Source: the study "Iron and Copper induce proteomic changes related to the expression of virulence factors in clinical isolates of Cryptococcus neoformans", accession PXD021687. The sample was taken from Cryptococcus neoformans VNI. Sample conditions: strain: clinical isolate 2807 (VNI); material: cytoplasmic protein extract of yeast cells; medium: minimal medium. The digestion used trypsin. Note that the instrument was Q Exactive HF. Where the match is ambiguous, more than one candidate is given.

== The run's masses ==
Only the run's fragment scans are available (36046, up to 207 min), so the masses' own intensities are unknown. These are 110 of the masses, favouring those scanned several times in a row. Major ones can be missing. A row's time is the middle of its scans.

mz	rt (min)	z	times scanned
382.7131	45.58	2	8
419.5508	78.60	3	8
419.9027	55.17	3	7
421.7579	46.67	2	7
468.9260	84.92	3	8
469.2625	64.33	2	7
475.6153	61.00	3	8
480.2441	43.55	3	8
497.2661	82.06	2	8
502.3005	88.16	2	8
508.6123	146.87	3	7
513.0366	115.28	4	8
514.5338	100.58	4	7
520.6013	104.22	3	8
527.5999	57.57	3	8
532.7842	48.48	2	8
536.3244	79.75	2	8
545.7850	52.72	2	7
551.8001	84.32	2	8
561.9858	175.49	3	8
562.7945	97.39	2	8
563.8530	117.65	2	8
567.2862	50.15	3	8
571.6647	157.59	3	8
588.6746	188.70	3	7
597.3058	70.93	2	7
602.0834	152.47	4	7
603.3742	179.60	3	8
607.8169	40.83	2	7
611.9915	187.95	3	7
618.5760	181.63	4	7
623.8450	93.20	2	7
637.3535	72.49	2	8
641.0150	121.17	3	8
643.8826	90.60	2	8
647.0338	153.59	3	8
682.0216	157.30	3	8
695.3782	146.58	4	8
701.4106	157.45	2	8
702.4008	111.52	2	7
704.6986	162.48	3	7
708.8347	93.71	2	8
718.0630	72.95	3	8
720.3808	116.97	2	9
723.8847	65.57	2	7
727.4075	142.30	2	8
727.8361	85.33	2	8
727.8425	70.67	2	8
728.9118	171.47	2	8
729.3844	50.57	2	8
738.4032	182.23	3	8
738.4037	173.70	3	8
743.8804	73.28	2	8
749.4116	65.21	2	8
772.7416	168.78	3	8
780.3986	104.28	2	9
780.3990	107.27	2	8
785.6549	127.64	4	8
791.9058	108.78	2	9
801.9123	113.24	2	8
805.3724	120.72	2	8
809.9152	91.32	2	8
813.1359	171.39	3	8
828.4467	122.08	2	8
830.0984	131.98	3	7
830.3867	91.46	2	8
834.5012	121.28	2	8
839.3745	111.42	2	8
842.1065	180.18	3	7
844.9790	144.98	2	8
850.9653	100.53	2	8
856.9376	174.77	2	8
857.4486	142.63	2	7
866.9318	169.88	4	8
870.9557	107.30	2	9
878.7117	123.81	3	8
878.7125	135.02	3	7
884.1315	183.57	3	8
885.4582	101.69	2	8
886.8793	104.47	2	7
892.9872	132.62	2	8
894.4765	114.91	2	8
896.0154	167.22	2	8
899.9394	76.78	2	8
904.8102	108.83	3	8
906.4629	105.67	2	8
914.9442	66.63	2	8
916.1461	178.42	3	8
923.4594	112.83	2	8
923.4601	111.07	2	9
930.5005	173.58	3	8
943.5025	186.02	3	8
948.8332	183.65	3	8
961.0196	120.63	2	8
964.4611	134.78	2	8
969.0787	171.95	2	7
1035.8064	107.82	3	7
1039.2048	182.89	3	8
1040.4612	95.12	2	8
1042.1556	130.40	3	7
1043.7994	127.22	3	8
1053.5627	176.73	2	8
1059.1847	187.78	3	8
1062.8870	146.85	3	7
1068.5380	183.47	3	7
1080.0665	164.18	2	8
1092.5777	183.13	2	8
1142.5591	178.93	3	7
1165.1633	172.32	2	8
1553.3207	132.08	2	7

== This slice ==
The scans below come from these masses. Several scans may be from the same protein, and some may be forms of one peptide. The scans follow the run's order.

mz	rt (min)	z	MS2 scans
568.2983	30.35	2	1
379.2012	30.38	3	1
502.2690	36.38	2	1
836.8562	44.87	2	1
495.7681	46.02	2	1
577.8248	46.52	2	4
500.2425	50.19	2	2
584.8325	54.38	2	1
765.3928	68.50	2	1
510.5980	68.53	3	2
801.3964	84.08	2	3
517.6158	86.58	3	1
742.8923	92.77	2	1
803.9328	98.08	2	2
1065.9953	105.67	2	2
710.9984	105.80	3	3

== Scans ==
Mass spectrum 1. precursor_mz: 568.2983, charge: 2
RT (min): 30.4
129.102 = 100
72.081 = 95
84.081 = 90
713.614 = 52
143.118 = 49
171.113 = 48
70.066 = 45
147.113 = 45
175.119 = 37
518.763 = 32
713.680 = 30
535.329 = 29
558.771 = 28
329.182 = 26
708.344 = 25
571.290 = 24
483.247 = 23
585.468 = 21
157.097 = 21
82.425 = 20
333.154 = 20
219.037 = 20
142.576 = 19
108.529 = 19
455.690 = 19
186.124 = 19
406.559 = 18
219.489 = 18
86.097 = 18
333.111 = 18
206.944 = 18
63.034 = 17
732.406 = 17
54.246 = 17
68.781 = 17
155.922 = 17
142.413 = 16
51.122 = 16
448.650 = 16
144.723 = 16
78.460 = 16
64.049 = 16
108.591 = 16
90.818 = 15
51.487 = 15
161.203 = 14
Annotation: 147.113: y1, 571.290: y5, 708.344: y6, 483.247: y9^2, 518.763: y10^2, 171.113: b2, 329.182: b4, 129.102: y1-H2O, 143.118: a2, 72.081: V immonium, 84.081: K-NH3 immonium
Proposed peptide: VAGTVHGGYFK (99%)
Protein: Enoyl reductase (CNAG_04652, J9W0J1)

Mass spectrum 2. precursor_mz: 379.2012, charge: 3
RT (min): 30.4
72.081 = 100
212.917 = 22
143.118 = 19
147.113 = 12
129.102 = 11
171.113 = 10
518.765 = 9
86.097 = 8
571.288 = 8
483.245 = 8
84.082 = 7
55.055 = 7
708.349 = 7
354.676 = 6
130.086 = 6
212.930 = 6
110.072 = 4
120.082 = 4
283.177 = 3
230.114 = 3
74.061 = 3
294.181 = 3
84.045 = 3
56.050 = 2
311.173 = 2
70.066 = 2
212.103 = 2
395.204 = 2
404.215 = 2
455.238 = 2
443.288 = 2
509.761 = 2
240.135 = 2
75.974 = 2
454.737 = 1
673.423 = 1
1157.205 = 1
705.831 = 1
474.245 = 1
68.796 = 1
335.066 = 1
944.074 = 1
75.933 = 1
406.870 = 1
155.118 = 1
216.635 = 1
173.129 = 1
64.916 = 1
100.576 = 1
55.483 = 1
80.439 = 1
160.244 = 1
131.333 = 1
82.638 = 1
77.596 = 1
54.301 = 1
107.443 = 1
Same neutral mass as scan 1, in a different charge state and at about the same time. Recurring here: scan 1's b2, y1, y5, y6, y9^2 and y10^2.
Annotation: 147.113: y1, 74.061: y1^2, 294.181: y2, 571.288: y5, 708.349: y6, 354.676: y6^2, 404.215: y7^2, 454.737: y8^2, 483.245: y9^2, 518.765: y10^2, 171.113: b2, 129.102: y1-H2O, 130.086: y1-NH3, 474.245: y9-H2O^2, 509.761: y10-H2O^2, 311.173: b4-H2O, 143.118: a2, 212.103: int. AGT-H2O, 230.114: int. AGT, 395.204: int. GTVH, 72.081: V immonium, 84.082: K-NH3 immonium, 110.072: H immonium, 120.082: F immonium
Proposed peptide: VAGTVHGGYFK (99%)
Protein: Enoyl reductase (CNAG_04652, J9W0J1)

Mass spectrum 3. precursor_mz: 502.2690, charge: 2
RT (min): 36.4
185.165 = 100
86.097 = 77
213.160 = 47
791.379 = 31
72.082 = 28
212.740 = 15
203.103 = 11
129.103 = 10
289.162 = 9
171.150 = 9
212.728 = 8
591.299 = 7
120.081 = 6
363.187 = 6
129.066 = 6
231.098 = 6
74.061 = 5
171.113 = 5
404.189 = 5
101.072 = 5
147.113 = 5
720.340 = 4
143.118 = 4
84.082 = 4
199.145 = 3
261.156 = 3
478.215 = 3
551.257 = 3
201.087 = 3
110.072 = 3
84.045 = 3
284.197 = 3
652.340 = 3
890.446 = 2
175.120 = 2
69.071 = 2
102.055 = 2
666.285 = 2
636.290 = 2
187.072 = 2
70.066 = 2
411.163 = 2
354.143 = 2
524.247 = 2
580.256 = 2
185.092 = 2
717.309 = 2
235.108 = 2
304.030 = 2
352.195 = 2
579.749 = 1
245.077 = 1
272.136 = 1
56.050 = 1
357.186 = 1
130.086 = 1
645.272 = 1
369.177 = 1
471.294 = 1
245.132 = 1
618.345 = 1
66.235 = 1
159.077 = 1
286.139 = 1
Annotation: 147.113: y1, 363.187: y3, 478.215: y4, 591.299: y5, 720.340: y6, 791.379: y7, 890.446: y8, 213.160: b2, 284.197: b3, 129.103: y1-H2O, 130.086: y1-NH3, 231.098: y4-NH3^2, 185.165: a2, 143.118: int. VA-CO, 171.113: int. VA, 201.087: int. AE, 72.082: V immonium, 84.045: E-H2O immonium, 84.082: K-NH3 immonium, 86.097: L/I immonium, 102.055: E immonium
Proposed peptide: IVAEIDSEK (99%)
Protein: Proteasome subunit alpha type (CNAG_01035, J9VKW0)

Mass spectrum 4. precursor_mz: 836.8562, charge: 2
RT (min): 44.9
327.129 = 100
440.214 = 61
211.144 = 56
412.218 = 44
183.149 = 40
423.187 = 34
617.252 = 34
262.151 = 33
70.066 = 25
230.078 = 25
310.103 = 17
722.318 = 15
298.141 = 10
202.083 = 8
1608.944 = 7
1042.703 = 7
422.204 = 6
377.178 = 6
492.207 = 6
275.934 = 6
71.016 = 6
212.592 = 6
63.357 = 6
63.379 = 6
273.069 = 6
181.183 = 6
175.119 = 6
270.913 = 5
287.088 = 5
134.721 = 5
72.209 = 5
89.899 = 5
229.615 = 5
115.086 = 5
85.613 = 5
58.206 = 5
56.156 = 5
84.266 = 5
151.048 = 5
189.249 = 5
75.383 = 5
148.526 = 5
Annotation: 175.119: y1, 262.151: y2, 377.178: y3, 492.207: y4, 617.252: y12^2, 722.318: y14^2, 230.078: b2, 327.129: b3, 440.214: b4, 310.103: b3-NH3, 422.204: b4-H2O, 423.187: b4-NH3, 202.083: a2, 412.218: a4, 183.149: int. PL-CO, 211.144: int. PL, 70.066: P immonium
Proposed peptide: NDPLPTGDANDADDSR (90%)
Protein: E3 ubiquitin ligase complex SCF subunit (CNAG_00829, J9VMR1)

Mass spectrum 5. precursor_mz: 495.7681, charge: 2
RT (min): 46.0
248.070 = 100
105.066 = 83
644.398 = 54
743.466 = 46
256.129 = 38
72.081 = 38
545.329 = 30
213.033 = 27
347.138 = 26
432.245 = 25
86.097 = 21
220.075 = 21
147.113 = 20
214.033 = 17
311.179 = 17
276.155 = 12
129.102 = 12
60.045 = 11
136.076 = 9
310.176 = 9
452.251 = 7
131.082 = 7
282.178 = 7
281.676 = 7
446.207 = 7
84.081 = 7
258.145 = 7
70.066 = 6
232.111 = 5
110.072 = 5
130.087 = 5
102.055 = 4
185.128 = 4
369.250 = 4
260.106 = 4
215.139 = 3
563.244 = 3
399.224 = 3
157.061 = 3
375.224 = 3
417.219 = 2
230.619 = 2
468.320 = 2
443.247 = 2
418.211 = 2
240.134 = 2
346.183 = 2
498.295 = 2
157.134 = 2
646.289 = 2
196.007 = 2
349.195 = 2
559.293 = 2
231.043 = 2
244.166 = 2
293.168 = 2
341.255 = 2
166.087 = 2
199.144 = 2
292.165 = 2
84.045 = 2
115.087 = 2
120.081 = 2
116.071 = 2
Annotation: 147.113: y1, 276.155: y2, 375.224: y3, 432.245: y4, 545.329: y5, 644.398: y6, 743.466: y7, 452.251: y8^2, 248.070: b2, 347.138: b3, 446.207: b4, 559.293: b5, 129.102: y1-H2O, 130.087: y1-NH3, 258.145: y2-H2O, 443.247: y8-H2O^2, 60.045: a1, 220.075: a2, 418.211: a4, 199.144: int. VV, 232.111: int. C[Carbamidomethyl]V-CO, 260.106: int. C[Carbamidomethyl]V, 369.250: int. VVLG, 399.224: int. LGVE, 72.081: V immonium, 84.045: E-H2O immonium, 84.081: K-NH3 immonium, 86.097: L/I immonium, 102.055: E immonium
Proposed peptide: SC[Carbamidomethyl]VVLGVEK (99%)
Protein: Proteasome subunit alpha type (CNAG_01035, J9VKW0)

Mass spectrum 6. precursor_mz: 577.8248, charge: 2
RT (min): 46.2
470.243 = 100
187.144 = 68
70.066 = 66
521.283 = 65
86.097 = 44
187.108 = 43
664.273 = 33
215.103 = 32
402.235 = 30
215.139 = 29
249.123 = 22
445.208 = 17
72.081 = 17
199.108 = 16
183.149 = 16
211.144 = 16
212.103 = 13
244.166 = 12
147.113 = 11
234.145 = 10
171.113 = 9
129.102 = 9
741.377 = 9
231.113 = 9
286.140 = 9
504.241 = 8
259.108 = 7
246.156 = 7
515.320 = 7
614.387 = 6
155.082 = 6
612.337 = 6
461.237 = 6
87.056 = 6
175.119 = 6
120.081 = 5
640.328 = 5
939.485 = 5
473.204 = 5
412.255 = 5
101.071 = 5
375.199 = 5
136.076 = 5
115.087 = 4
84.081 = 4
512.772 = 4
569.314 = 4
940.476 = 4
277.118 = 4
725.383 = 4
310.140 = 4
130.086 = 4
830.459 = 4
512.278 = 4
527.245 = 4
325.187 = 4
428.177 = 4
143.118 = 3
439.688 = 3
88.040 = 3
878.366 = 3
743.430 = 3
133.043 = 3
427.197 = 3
Annotation: 147.113: y1, 234.145: y2, 402.235: y4, 515.320: y5, 614.387: y6, 743.430: y7, 830.459: y8, 521.283: y10^2, 211.144: b2, 325.187: b3, 640.328: b6, 129.102: y1-H2O, 130.086: y1-NH3, 512.278: y10-H2O^2, 512.772: y10-NH3^2, 183.149: a2, 612.337: a6, 569.314: precursor-NH3^2, 428.177: int. PNSE, 527.245: int. PNSEV, 70.066: P immonium, 72.081: V immonium, 84.081: K-NH3 immonium, 86.097: L/I immonium, 87.056: N immonium
Proposed peptide: IPNSEVLPASK (99%)
Protein: Enoyl reductase (CNAG_04652, J9W0J1)

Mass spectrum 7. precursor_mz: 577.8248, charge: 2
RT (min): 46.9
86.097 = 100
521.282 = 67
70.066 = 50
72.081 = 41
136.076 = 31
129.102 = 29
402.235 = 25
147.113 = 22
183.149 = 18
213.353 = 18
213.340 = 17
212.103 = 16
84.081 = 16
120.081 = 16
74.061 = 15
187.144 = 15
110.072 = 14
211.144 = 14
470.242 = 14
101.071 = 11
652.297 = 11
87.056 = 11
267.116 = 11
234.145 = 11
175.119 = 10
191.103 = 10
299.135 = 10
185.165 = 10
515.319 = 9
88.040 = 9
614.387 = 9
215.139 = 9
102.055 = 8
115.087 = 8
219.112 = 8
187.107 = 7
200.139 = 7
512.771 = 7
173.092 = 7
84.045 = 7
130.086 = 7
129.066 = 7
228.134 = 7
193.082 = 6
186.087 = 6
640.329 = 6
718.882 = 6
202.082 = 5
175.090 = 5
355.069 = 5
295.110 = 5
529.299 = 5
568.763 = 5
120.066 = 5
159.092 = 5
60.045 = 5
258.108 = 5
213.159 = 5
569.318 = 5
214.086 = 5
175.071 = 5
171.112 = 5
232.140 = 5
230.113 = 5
Same precursor as scan 6. The peaks in common include scan 6's b2, b6, y1, y2, y4, y5, y6 and y10^2.
Annotation: 147.113: y1, 234.145: y2, 402.235: y4, 515.319: y5, 614.387: y6, 521.282: y10^2, 211.144: b2, 640.329: b6, 129.102: y1-H2O, 130.086: y1-NH3, 512.771: y10-NH3^2, 183.149: a2, 185.165: int. VL-CO, 202.082: int. NS, 212.103: int. PN, 213.159: int. VL, 299.135: int. PNS, 60.045: S immonium, 70.066: P immonium, 72.081: V immonium, 84.045: E-H2O immonium, 84.081: K-NH3 immonium, 86.097: L/I immonium, 87.056: N immonium, 102.055: E immonium
Proposed peptide: IPNSEVLPASK (99%)
Protein: Enoyl reductase (CNAG_04652, J9W0J1)

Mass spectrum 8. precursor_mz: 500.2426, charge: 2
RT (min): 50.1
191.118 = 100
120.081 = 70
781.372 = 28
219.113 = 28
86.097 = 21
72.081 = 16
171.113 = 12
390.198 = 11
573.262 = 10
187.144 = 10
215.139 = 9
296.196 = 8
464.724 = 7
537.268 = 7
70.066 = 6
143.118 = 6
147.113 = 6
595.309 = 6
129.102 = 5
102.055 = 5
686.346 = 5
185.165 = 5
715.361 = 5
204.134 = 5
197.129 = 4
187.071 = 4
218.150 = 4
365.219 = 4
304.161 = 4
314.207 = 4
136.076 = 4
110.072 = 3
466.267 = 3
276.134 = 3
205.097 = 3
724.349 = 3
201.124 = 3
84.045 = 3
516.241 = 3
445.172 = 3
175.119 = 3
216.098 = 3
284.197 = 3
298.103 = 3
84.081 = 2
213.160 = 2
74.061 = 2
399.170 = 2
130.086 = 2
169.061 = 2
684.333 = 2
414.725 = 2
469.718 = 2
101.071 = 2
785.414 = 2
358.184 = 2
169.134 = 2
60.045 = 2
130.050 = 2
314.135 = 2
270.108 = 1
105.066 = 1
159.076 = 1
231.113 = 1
Annotation: 147.113: y1, 218.150: y2, 365.219: y3, 466.267: y4, 595.309: y5, 724.349: y6, 781.372: y7, 464.724: y8^2, 219.113: b2, 276.134: b3, 129.102: y1-H2O, 130.086: y1-NH3, 201.124: y2-NH3, 191.118: a2, 159.076: int. GE-CO, 169.061: int. GE-H2O, 187.071: int. GE, 205.097: int. FG, 74.061: T immonium, 84.045: E-H2O immonium, 84.081: K-NH3 immonium, 102.055: E immonium, 120.081: F immonium
Proposed peptide: AFGEETFAK (99%)
Protein: Enoyl reductase (CNAG_04652, J9W0J1)

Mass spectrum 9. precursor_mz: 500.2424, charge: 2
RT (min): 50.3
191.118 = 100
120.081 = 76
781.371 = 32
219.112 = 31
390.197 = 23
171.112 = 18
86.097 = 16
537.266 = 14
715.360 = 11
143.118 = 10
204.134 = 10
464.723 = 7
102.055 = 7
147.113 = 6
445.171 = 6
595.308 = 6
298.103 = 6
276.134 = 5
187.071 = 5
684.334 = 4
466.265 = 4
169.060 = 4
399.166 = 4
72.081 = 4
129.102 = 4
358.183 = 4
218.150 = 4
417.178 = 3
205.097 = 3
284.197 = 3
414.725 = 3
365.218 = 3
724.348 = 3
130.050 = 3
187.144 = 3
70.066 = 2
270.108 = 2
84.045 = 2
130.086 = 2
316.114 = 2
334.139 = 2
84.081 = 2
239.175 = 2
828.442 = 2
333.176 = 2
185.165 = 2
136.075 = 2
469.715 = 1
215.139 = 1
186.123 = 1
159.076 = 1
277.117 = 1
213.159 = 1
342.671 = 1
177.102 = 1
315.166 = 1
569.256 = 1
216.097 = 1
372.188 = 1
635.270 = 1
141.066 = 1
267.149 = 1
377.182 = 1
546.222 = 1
The same precursor as scan 8 and at about the same time. The peaks in common include that scan's y1, y2, y3, y4, y5, y6, y7 and y8^2.
Annotation: 147.113: y1, 218.150: y2, 365.218: y3, 466.265: y4, 595.308: y5, 724.348: y6, 781.371: y7, 464.723: y8^2, 219.112: b2, 276.134: b3, 635.270: b6, 129.102: y1-H2O, 130.086: y1-NH3, 191.118: a2, 159.076: int. GE-CO, 169.060: int. GE-H2O, 177.102: int. FG-CO, 187.071: int. GE, 205.097: int. FG, 298.103: int. GEE-H2O, 316.114: int. GEE, 334.139: int. FGE, 84.045: E-H2O immonium, 84.081: K-NH3 immonium, 102.055: E immonium, 120.081: F immonium
Proposed peptide: AFGEETFAK (99%)
Protein: Enoyl reductase (CNAG_04652, J9W0J1)

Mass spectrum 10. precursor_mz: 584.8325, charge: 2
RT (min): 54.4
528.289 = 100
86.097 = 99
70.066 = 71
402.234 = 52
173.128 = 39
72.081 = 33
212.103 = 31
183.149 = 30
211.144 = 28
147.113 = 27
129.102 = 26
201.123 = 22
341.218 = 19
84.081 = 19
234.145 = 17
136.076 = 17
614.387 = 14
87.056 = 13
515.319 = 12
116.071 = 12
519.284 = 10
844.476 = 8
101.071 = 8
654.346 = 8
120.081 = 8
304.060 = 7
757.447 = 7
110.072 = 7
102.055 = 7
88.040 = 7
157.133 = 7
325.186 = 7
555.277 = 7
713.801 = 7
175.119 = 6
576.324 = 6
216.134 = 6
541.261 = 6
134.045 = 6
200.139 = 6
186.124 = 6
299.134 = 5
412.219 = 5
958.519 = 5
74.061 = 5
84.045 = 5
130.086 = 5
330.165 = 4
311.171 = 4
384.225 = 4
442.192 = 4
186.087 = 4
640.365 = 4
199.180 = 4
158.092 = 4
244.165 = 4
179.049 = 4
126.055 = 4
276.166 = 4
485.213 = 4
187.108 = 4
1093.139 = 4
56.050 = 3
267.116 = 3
Relative to scan 6, this peptide measures about 14.02 Da heavier. The peaks in common include scan 6's b2, b3, y1, y2, y4, y5 and y6. Shifted by that mass, divided by the ion's charge: that scan's b6 to 654.346, y7 to 757.447, y8 to 844.476, y10^2 to 528.289.
Annotation: 147.113: y1, 234.145: y2, 402.234: y4, 515.319: y5, 614.387: y6, 757.447: y7, 844.476: y8, 958.519: y9, 528.289: y10^2, 211.144: b2, 325.186: b3, 412.219: b4, 555.277: b5, 654.346: b6, 129.102: y1-H2O, 130.086: y1-NH3, 216.134: y2-H2O, 384.225: y4-H2O, 519.284: y10-H2O^2, 183.149: a2, 576.324: precursor-NH3^2, 212.103: int. PN, 299.134: int. PNS, 330.165: int. SE[Methyl]V, 442.192: int. PNSE[Methyl], 541.261: int. PNSE[Methyl]V, 70.066: P immonium, 72.081: V immonium, 84.081: K-NH3 immonium, 86.097: L/I immonium, 87.056: N immonium
Proposed peptide: IPNSE[Methyl]VLPASK (90%)
Protein: Enoyl reductase (CNAG_04652, J9W0J1)

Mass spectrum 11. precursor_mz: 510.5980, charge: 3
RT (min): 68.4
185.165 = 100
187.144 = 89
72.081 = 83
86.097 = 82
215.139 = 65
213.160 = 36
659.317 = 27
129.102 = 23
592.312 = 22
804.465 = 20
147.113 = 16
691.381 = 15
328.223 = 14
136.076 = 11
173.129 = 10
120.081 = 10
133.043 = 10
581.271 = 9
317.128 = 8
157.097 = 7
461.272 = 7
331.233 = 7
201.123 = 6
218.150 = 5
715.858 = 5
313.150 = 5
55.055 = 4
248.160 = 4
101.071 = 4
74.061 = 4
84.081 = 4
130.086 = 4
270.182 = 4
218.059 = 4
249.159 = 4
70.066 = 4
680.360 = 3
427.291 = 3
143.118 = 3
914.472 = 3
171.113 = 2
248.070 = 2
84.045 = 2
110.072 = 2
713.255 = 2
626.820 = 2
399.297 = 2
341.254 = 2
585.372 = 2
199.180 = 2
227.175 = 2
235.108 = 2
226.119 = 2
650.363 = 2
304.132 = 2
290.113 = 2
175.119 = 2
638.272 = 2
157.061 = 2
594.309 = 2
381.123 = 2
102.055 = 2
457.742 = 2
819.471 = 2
Annotation: 147.113: y1, 74.061: y1^2, 218.150: y2, 331.233: y3, 680.360: y6, 914.472: y8, 457.742: y8^2, 581.271: y10^2, 659.317: y12^2, 715.858: y13^2, 213.160: b2, 270.182: b3, 129.102: y1-H2O, 130.086: y1-NH3, 201.123: y2-NH3, 185.165: a2, 143.118: int. LG-CO, 157.097: int. GV, 171.113: int. LG, 235.108: int. SF, 248.070: int. C[Carbamidomethyl]S, 317.128: int. GVC[Carbamidomethyl], 70.066: P immonium, 72.081: V immonium, 84.081: K-NH3 immonium, 86.097: L/I immonium, 110.072: H immonium, 120.081: F immonium, 133.043: C(cam) immonium
Proposed peptide: VLGVC[Carbamidomethyl]SPHSFDLAK (99%)
Protein: Enoyl reductase (CNAG_04652, J9W0J1)
Looks chimeric with: TLLVMGGVTK [z=2] - 215.139: b2, 248.160: y2, 328.223: b3, 427.291: b4, 461.272: y5, 592.312: y6, 691.381: y7, 804.465: y8

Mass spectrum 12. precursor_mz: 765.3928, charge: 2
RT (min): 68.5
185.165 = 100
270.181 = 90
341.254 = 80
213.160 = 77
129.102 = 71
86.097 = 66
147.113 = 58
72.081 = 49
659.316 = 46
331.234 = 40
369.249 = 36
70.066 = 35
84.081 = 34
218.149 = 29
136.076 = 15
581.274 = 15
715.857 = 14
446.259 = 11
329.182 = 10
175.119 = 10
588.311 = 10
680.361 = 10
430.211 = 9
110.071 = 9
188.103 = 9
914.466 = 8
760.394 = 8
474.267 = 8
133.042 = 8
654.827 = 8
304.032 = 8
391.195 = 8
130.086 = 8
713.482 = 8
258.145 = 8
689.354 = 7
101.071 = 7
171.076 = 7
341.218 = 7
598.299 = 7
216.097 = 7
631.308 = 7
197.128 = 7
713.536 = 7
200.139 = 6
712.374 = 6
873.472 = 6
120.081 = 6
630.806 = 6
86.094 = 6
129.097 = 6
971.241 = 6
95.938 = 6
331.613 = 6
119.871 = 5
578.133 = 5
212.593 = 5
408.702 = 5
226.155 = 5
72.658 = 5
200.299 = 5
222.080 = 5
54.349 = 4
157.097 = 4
Same neutral mass as scan 11, at another charge and at about the same time. Recurring here: scan 11's y1, y2, y3, y6, y8, y10^2, y12^2 and y13^2.
Annotation: 147.113: y1, 218.149: y2, 331.234: y3, 446.259: y4, 680.361: y6, 914.466: y8, 581.274: y10^2, 630.806: y11^2, 659.316: y12^2, 715.857: y13^2, 213.160: b2, 270.181: b3, 369.249: b4, 129.102: y1-H2O, 130.086: y1-NH3, 200.139: y2-H2O, 598.299: b6-H2O, 185.165: a2, 341.254: a4, 157.097: int. GV, 430.211: int. LGVC[Carbamidomethyl], 70.066: P immonium, 72.081: V immonium, 84.081: K-NH3 immonium, 86.097: L/I immonium, 110.071: H immonium, 120.081: F immonium, 133.042: C(cam) immonium, 631.308: y11^2 isotope
Proposed peptide: VLGVC[Carbamidomethyl]SPHSFDLAK (99%)
Protein: Enoyl reductase (CNAG_04652, J9W0J1)
Looks chimeric with: KPVSAVC[Carbamidomethyl]HGPGAFILATNPTTR [z=3] - 175.119: y1, 226.155: b2, 474.267: y4, 588.311: y5, 689.354: y6, 760.394: y7

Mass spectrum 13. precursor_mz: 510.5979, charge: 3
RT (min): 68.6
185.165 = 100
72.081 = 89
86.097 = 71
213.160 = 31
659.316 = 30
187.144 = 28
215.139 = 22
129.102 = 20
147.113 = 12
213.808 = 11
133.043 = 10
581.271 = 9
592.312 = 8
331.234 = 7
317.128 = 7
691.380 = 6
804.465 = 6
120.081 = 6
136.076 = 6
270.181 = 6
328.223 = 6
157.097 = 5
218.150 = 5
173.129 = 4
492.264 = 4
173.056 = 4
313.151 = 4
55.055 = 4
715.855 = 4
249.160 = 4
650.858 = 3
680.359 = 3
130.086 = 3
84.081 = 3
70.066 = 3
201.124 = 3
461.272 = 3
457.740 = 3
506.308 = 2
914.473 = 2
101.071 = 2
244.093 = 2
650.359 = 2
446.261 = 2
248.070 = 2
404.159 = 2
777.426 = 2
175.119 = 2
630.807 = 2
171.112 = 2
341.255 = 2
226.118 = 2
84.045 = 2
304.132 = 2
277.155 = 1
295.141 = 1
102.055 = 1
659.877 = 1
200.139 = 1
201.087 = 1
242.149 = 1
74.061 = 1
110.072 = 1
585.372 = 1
Same precursor as scan 11 and at about the same time. The peaks in common include scan 11's y2, y3, y6, y8, y8^2, y10^2, y12^2 and y13^2.
Annotation: 147.113: y1, 74.061: y1^2, 218.150: y2, 331.234: y3, 446.261: y4, 680.359: y6, 914.473: y8, 457.740: y8^2, 581.271: y10^2, 630.807: y11^2, 659.316: y12^2, 715.855: y13^2, 213.160: b2, 270.181: b3, 129.102: y1-H2O, 130.086: y1-NH3, 200.139: y2-H2O, 201.124: y2-NH3, 185.165: a2, 157.097: int. GV, 171.112: int. LG, 248.070: int. C[Carbamidomethyl]S, 317.128: int. GVC[Carbamidomethyl], 404.159: int. GVC[Carbamidomethyl]S, 70.066: P immonium, 72.081: V immonium, 84.081: K-NH3 immonium, 86.097: L/I immonium, 110.072: H immonium, 120.081: F immonium, 133.043: C(cam) immonium
Proposed peptide: VLGVC[Carbamidomethyl]SPHSFDLAK (99%)
Protein: Enoyl reductase (CNAG_04652, J9W0J1)
Looks chimeric with: TLLVMGGVTK [z=2] - 215.139: b2, 328.223: b3, 461.272: y5, 592.312: y6, 691.380: y7, 804.465: y8

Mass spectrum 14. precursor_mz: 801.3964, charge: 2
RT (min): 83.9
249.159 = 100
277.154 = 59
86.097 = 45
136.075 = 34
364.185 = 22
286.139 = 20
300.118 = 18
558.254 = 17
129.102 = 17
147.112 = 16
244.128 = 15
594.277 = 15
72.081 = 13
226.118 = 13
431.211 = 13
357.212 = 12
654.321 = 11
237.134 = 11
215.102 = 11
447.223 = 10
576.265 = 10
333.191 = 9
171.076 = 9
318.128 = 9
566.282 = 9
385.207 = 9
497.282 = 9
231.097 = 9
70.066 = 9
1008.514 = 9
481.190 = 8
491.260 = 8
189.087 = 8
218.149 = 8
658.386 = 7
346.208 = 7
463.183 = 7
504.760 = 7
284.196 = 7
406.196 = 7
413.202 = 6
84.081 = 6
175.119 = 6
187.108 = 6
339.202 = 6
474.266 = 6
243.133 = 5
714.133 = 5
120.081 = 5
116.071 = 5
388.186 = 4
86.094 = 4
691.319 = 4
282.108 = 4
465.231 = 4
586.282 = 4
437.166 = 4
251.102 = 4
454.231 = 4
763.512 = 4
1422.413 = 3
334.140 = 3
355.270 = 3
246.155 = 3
Annotation: 147.112: y1, 333.191: y2, 491.260: y4, 654.321: y5, 1008.514: y9, 504.760: y9^2, 277.154: b2, 364.185: b3, 465.231: b4, 594.277: b5, 691.319: b6, 129.102: y1-H2O, 447.223: b4-H2O, 576.265: b5-H2O, 249.159: a2, 566.282: a5, 171.076: int. ST-H2O, 189.087: int. ST, 231.097: int. TE, 251.102: int. YS, 300.118: int. STE-H2O, 318.128: int. STE, 481.190: int. YSTE, 70.066: P immonium, 84.081: K-NH3 immonium, 86.097: L/I immonium, 136.075: Y immonium
Proposed peptide: LYSTEPSGIYSAWK (99%)
Protein: Proteasome subunit alpha type (CNAG_01035, J9VKW0)

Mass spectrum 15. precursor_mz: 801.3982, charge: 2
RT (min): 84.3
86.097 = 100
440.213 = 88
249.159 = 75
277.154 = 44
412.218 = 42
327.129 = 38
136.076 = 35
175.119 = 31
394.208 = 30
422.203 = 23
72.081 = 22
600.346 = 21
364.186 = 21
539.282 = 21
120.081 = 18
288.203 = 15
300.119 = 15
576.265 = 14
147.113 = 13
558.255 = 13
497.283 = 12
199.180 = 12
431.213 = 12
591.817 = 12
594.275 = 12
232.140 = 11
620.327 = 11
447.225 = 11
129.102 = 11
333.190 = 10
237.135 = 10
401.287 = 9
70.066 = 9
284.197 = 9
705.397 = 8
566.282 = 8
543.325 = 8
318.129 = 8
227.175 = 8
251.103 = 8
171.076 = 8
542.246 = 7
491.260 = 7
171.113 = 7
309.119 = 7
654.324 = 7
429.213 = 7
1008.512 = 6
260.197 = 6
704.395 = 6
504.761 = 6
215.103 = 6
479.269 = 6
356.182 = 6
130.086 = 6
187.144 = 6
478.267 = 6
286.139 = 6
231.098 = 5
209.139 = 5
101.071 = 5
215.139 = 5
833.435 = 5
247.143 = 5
The same precursor as scan 14 and at about the same time. Shared peaks include scan 14's b3, b5, y1, y2, y4, y5, y9 and y9^2.
Annotation: 147.113: y1, 333.190: y2, 491.260: y4, 654.324: y5, 1008.512: y9, 504.761: y9^2, 277.154: b2, 364.186: b3, 594.275: b5, 129.102: y1-H2O, 130.086: y1-NH3, 447.225: b4-H2O, 576.265: b5-H2O, 249.159: a2, 566.282: a5, 300.119: int. STE-H2O, 318.129: int. STE, 70.066: P immonium, 86.097: L/I immonium, 136.076: Y immonium
Proposed peptide: LYSTEPSGIYSAWK (99%)
Protein: Proteasome subunit alpha type (CNAG_01035, J9VKW0)

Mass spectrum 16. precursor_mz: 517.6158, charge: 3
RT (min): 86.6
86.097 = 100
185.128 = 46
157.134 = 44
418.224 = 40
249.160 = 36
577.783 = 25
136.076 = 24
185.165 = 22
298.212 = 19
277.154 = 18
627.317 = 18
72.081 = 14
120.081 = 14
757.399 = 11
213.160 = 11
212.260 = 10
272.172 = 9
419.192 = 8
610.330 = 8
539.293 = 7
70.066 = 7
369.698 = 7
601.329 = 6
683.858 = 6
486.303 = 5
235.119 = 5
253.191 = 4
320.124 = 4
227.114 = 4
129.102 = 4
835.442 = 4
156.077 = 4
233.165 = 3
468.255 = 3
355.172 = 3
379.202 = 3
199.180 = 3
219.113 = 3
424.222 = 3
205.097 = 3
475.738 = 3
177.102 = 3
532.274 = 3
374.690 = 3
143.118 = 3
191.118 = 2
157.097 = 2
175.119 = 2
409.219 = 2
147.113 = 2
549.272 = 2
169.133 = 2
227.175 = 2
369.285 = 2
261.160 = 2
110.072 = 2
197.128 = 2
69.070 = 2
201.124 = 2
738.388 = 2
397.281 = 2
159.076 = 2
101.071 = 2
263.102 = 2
Annotation: 175.119: y1, 272.172: y2, 486.303: y4, 601.329: y5, 738.388: y6, 369.698: y6^2, 835.442: y7, 418.224: y7^2, 475.738: y8^2, 549.272: y9^2, 577.783: y10^2, 627.317: y11^2, 683.858: y12^2, 185.128: b2, 298.212: b3, 397.281: b4, 409.219: y7-H2O^2, 157.134: a2, 369.285: a4, 129.102: int. VG-CO, 157.097: int. VG, 177.102: int. GF-CO, 185.165: int. IV-CO, 199.180: int. LI-CO, 205.097: int. GF, 213.160: int. IV, 227.175: int. LI, 235.119: int. PH, 263.102: int. FD, 320.124: int. GFD, 419.192: int. VGFD, 70.066: P immonium, 72.081: V immonium, 86.097: L/I immonium, 110.072: H immonium, 120.081: F immonium
Proposed peptide: ALIVGFDPHDTIPR (99%)
Protein: Proteasome subunit alpha type (CNAG_01035, J9VKW0)

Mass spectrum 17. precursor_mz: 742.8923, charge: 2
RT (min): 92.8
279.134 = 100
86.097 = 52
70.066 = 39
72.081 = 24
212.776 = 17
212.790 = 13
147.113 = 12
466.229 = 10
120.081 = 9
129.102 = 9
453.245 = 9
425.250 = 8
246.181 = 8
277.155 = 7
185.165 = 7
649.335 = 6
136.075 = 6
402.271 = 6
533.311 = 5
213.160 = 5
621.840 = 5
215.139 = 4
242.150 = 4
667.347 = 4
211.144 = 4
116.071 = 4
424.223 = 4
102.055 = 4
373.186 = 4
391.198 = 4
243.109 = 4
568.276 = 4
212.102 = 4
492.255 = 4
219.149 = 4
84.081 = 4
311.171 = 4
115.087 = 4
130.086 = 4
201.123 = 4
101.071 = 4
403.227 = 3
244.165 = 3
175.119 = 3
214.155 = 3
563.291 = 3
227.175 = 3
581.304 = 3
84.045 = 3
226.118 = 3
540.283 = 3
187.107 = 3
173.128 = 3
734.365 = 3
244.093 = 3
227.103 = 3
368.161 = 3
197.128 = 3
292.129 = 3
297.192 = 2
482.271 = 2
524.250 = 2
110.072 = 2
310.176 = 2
Annotation: 147.113: y1, 246.181: y2, 402.271: y4, 533.311: y5, 621.840: y12^2, 243.109: b4, 453.245: b6, 581.304: b8, 129.102: y1-H2O, 130.086: y1-NH3, 492.255: b7-H2O, 563.291: b8-H2O, 101.071: a2, 425.250: a6, 212.102: int. GGP, 242.150: int. LGA, 70.066: P immonium, 72.081: V immonium, 84.045: E-H2O immonium, 84.081: K-NH3 immonium, 86.097: L/I immonium, 102.055: E immonium
Proposed peptide: AGGGPLGAEEIMGVVK (90%)
Protein: Exosome complex component RRP45 (CNAG_01693, J9VTZ9)

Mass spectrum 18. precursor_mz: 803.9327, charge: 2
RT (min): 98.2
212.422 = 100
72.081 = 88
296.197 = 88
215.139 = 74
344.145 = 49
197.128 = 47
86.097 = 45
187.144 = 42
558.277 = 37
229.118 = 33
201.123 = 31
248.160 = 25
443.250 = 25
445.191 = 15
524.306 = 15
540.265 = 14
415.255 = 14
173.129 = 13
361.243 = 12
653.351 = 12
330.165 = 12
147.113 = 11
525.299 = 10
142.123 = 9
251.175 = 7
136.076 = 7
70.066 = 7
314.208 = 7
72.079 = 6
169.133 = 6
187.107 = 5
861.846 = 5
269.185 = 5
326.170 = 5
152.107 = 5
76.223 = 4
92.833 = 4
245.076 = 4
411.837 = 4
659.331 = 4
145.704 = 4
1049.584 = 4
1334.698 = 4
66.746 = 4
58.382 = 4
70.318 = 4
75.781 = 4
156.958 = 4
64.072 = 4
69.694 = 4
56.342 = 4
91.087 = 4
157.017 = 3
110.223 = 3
Annotation: 147.113: y1, 248.160: y2, 361.243: y3, 524.306: y4, 653.351: y5, 1049.584: y9, 525.299: y9^2, 215.139: b2, 314.208: b3, 443.250: b4, 558.277: b5, 197.128: b2-H2O, 296.197: b3-H2O, 540.265: b5-H2O, 187.144: a2, 415.255: a4, 173.129: int. TV-CO, 187.107: int. VS, 201.123: int. TV, 229.118: int. VE, 245.076: int. ED, 330.165: int. TVE, 344.145: int. VED, 445.191: int. TVED, 70.066: P immonium, 72.081: V immonium, 86.097: L/I immonium, 136.076: Y immonium
Proposed peptide: LTVEDPVSIEYITK (99%)
Protein: Proteasome subunit alpha type (CNAG_01035, J9VKW0)

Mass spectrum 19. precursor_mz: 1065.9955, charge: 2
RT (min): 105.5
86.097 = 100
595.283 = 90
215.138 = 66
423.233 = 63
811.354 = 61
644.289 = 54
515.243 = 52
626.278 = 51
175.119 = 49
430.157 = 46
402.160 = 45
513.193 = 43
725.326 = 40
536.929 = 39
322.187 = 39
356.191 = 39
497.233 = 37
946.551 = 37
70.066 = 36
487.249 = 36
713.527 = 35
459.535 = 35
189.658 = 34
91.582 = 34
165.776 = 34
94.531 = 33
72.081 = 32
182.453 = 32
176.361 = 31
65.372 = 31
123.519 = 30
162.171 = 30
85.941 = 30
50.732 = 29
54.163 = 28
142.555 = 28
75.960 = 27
Annotation: 175.119: y1, 322.187: y2, 423.233: y3, 595.283: y5, 811.354: y7, 215.138: b2, 515.243: b6, 644.289: b7, 497.233: b6-H2O, 626.278: b7-H2O, 487.249: a6, 86.097: L/I immonium
Proposed peptide: ITDGGAEYALDTISEGDTFR (90%)
Protein: Enoyl reductase (CNAG_04652, J9W0J1)

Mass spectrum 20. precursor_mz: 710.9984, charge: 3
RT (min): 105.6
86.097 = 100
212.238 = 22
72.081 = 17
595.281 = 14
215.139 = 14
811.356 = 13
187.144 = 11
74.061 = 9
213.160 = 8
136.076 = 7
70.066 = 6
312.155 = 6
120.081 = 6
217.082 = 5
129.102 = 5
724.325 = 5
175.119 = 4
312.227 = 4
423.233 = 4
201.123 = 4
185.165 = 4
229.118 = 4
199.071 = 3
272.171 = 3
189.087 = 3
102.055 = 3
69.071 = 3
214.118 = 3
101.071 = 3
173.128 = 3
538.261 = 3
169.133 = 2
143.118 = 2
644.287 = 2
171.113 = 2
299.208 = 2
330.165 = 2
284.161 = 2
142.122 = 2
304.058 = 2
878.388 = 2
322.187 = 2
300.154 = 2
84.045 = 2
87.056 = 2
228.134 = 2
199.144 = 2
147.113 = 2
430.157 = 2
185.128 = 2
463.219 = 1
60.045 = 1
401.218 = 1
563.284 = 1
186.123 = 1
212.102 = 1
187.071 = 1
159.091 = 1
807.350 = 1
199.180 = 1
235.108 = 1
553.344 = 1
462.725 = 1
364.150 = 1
The same neutral mass as scan 19, at another charge and at about the same time. The peaks in common include scan 19's b2, b7, y1, y2, y3, y5 and y7.
Annotation: 175.119: y1, 322.187: y2, 423.233: y3, 538.261: y4, 595.281: y5, 724.325: y6, 811.356: y7, 462.725: y8^2, 215.139: b2, 330.165: b3, 644.287: b7, 807.350: b8, 878.388: b9, 312.155: b3-H2O, 187.144: a2, 173.128: int. IS-CO, 185.128: int. AL, 187.071: int. EG, 189.087: int. TD-CO, 199.071: int. TD-H2O, 201.123: int. IS, 217.082: int. TD, 229.118: int. LD, 235.108: int. YA, 300.154: int. ALD, 364.150: int. AEY, 463.219: int. YALD, 60.045: S immonium, 74.061: T immonium, 84.045: E-H2O immonium, 86.097: L/I immonium, 102.055: E immonium, 120.081: F immonium, 136.076: Y immonium
Proposed peptide: ITDGGAEYALDTISEGDTFR (99%)
Protein: Enoyl reductase (CNAG_04652, J9W0J1)

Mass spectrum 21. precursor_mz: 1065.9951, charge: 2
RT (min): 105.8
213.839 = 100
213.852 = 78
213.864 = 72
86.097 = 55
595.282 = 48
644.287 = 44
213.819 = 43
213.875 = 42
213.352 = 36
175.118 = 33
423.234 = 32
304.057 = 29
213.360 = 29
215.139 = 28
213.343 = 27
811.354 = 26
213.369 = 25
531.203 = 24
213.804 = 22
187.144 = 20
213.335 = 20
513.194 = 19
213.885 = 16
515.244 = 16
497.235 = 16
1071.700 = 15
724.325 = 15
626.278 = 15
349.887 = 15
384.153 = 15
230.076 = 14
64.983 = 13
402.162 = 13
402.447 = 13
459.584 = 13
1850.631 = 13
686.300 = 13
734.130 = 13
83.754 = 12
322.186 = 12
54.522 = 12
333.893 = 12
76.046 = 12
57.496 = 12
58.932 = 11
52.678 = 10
Same precursor as scan 19 and at about the same time. Recurring here: scan 19's b2, b6, b7, y1, y2, y3, y5 and y7.
Annotation: 175.118: y1, 322.186: y2, 423.234: y3, 595.282: y5, 724.325: y6, 811.354: y7, 215.139: b2, 515.244: b6, 644.287: b7, 497.235: b6-H2O, 626.278: b7-H2O, 187.144: a2, 230.076: int. DGG, 86.097: L/I immonium
Proposed peptide: ITDGGAEYALDTISEGDTFR (90%)
Protein: Enoyl reductase (CNAG_04652, J9W0J1)

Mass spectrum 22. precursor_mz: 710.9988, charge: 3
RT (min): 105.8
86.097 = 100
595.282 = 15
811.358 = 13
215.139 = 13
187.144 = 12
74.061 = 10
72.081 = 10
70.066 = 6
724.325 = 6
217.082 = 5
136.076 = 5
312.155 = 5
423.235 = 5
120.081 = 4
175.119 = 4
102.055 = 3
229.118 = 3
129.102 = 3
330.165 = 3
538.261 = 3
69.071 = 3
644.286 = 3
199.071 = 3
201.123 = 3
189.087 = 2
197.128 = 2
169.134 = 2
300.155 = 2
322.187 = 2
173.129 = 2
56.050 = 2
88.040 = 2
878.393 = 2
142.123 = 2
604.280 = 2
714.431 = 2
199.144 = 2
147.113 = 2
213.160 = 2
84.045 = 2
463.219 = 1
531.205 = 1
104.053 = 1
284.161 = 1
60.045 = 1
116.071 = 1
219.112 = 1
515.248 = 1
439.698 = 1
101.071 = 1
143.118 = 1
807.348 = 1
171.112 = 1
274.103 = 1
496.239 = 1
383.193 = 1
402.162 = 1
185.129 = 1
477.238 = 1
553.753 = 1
The same neutral mass as scan 21, in a different charge state and at about the same time. The peaks in common include scan 21's b6, b7, y1, y2, y3, y5, y6 and y7.
Annotation: 175.119: y1, 322.187: y2, 423.235: y3, 538.261: y4, 595.282: y5, 724.325: y6, 811.358: y7, 215.139: b2, 330.165: b3, 515.248: b6, 644.286: b7, 807.348: b8, 878.393: b9, 197.128: b2-H2O, 312.155: b3-H2O, 187.144: a2, 173.129: int. IS-CO, 185.129: int. AL, 189.087: int. TD-CO, 199.071: int. TD-H2O, 201.123: int. IS, 217.082: int. TD, 229.118: int. LD, 274.103: int. TDG, 300.155: int. ALD, 463.219: int. YALD, 60.045: S immonium, 74.061: T immonium, 84.045: E-H2O immonium, 86.097: L/I immonium, 88.040: D immonium, 102.055: E immonium, 120.081: F immonium, 136.076: Y immonium
Proposed peptide: ITDGGAEYALDTISEGDTFR (99%)
Protein: Enoyl reductase (CNAG_04652, J9W0J1)

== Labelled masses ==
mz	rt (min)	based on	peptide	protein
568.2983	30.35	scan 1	VAGTVHGGYFK	Enoyl reductase (J9W0J1)
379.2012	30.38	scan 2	VAGTVHGGYFK	Enoyl reductase (J9W0J1)
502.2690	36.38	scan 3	IVAEIDSEK	Proteasome subunit alpha type (J9VKW0)
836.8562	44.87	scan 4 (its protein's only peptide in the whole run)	NDPLPTGDANDADDSR	E3 ubiquitin ligase complex SCF subunit (J9VMR1) (rests on one peptide)
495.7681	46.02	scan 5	SC[Carbamidomethyl]VVLGVEK	Proteasome subunit alpha type (J9VKW0)
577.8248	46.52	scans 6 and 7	IPNSEVLPASK	Enoyl reductase (J9W0J1)
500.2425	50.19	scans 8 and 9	AFGEETFAK	Enoyl reductase (J9W0J1)
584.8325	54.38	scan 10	IPNSE[Methyl]VLPASK	Enoyl reductase (J9W0J1)
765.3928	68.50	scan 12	VLGVC[Carbamidomethyl]SPHSFDLAK	Enoyl reductase (J9W0J1)
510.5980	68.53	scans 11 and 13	VLGVC[Carbamidomethyl]SPHSFDLAK	Enoyl reductase (J9W0J1)
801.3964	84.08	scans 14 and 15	LYSTEPSGIYSAWK	Proteasome subunit alpha type (J9VKW0)
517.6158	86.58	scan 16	ALIVGFDPHDTIPR	Proteasome subunit alpha type (J9VKW0)
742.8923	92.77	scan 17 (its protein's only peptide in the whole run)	AGGGPLGAEEIMGVVK	Exosome complex component RRP45 (J9VTZ9) (rests on one peptide)
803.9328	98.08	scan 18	LTVEDPVSIEYITK	Proteasome subunit alpha type (J9VKW0)
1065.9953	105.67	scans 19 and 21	ITDGGAEYALDTISEGDTFR	Enoyl reductase (J9W0J1)
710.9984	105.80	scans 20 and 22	ITDGGAEYALDTISEGDTFR	Enoyl reductase (J9W0J1)

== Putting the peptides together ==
- Scans 1, 2, 6, 7, 8, 9, 10, 11, 12, 13, 19, 20, 21 and 22: 5 peptides of Enoyl reductase (CNAG_04652, J9W0J1). These scans cover residues 88-98, 185-198, 221-240, 291-301 and 305-313 of its 360 residues.
- Scans 3, 5, 14, 15, 16 and 18: 5 peptides of Proteasome subunit alpha type (CNAG_01035, J9VKW0). These scans cover residues 41-49, 98-111, 133-160 and 229-237 of its 289 residues.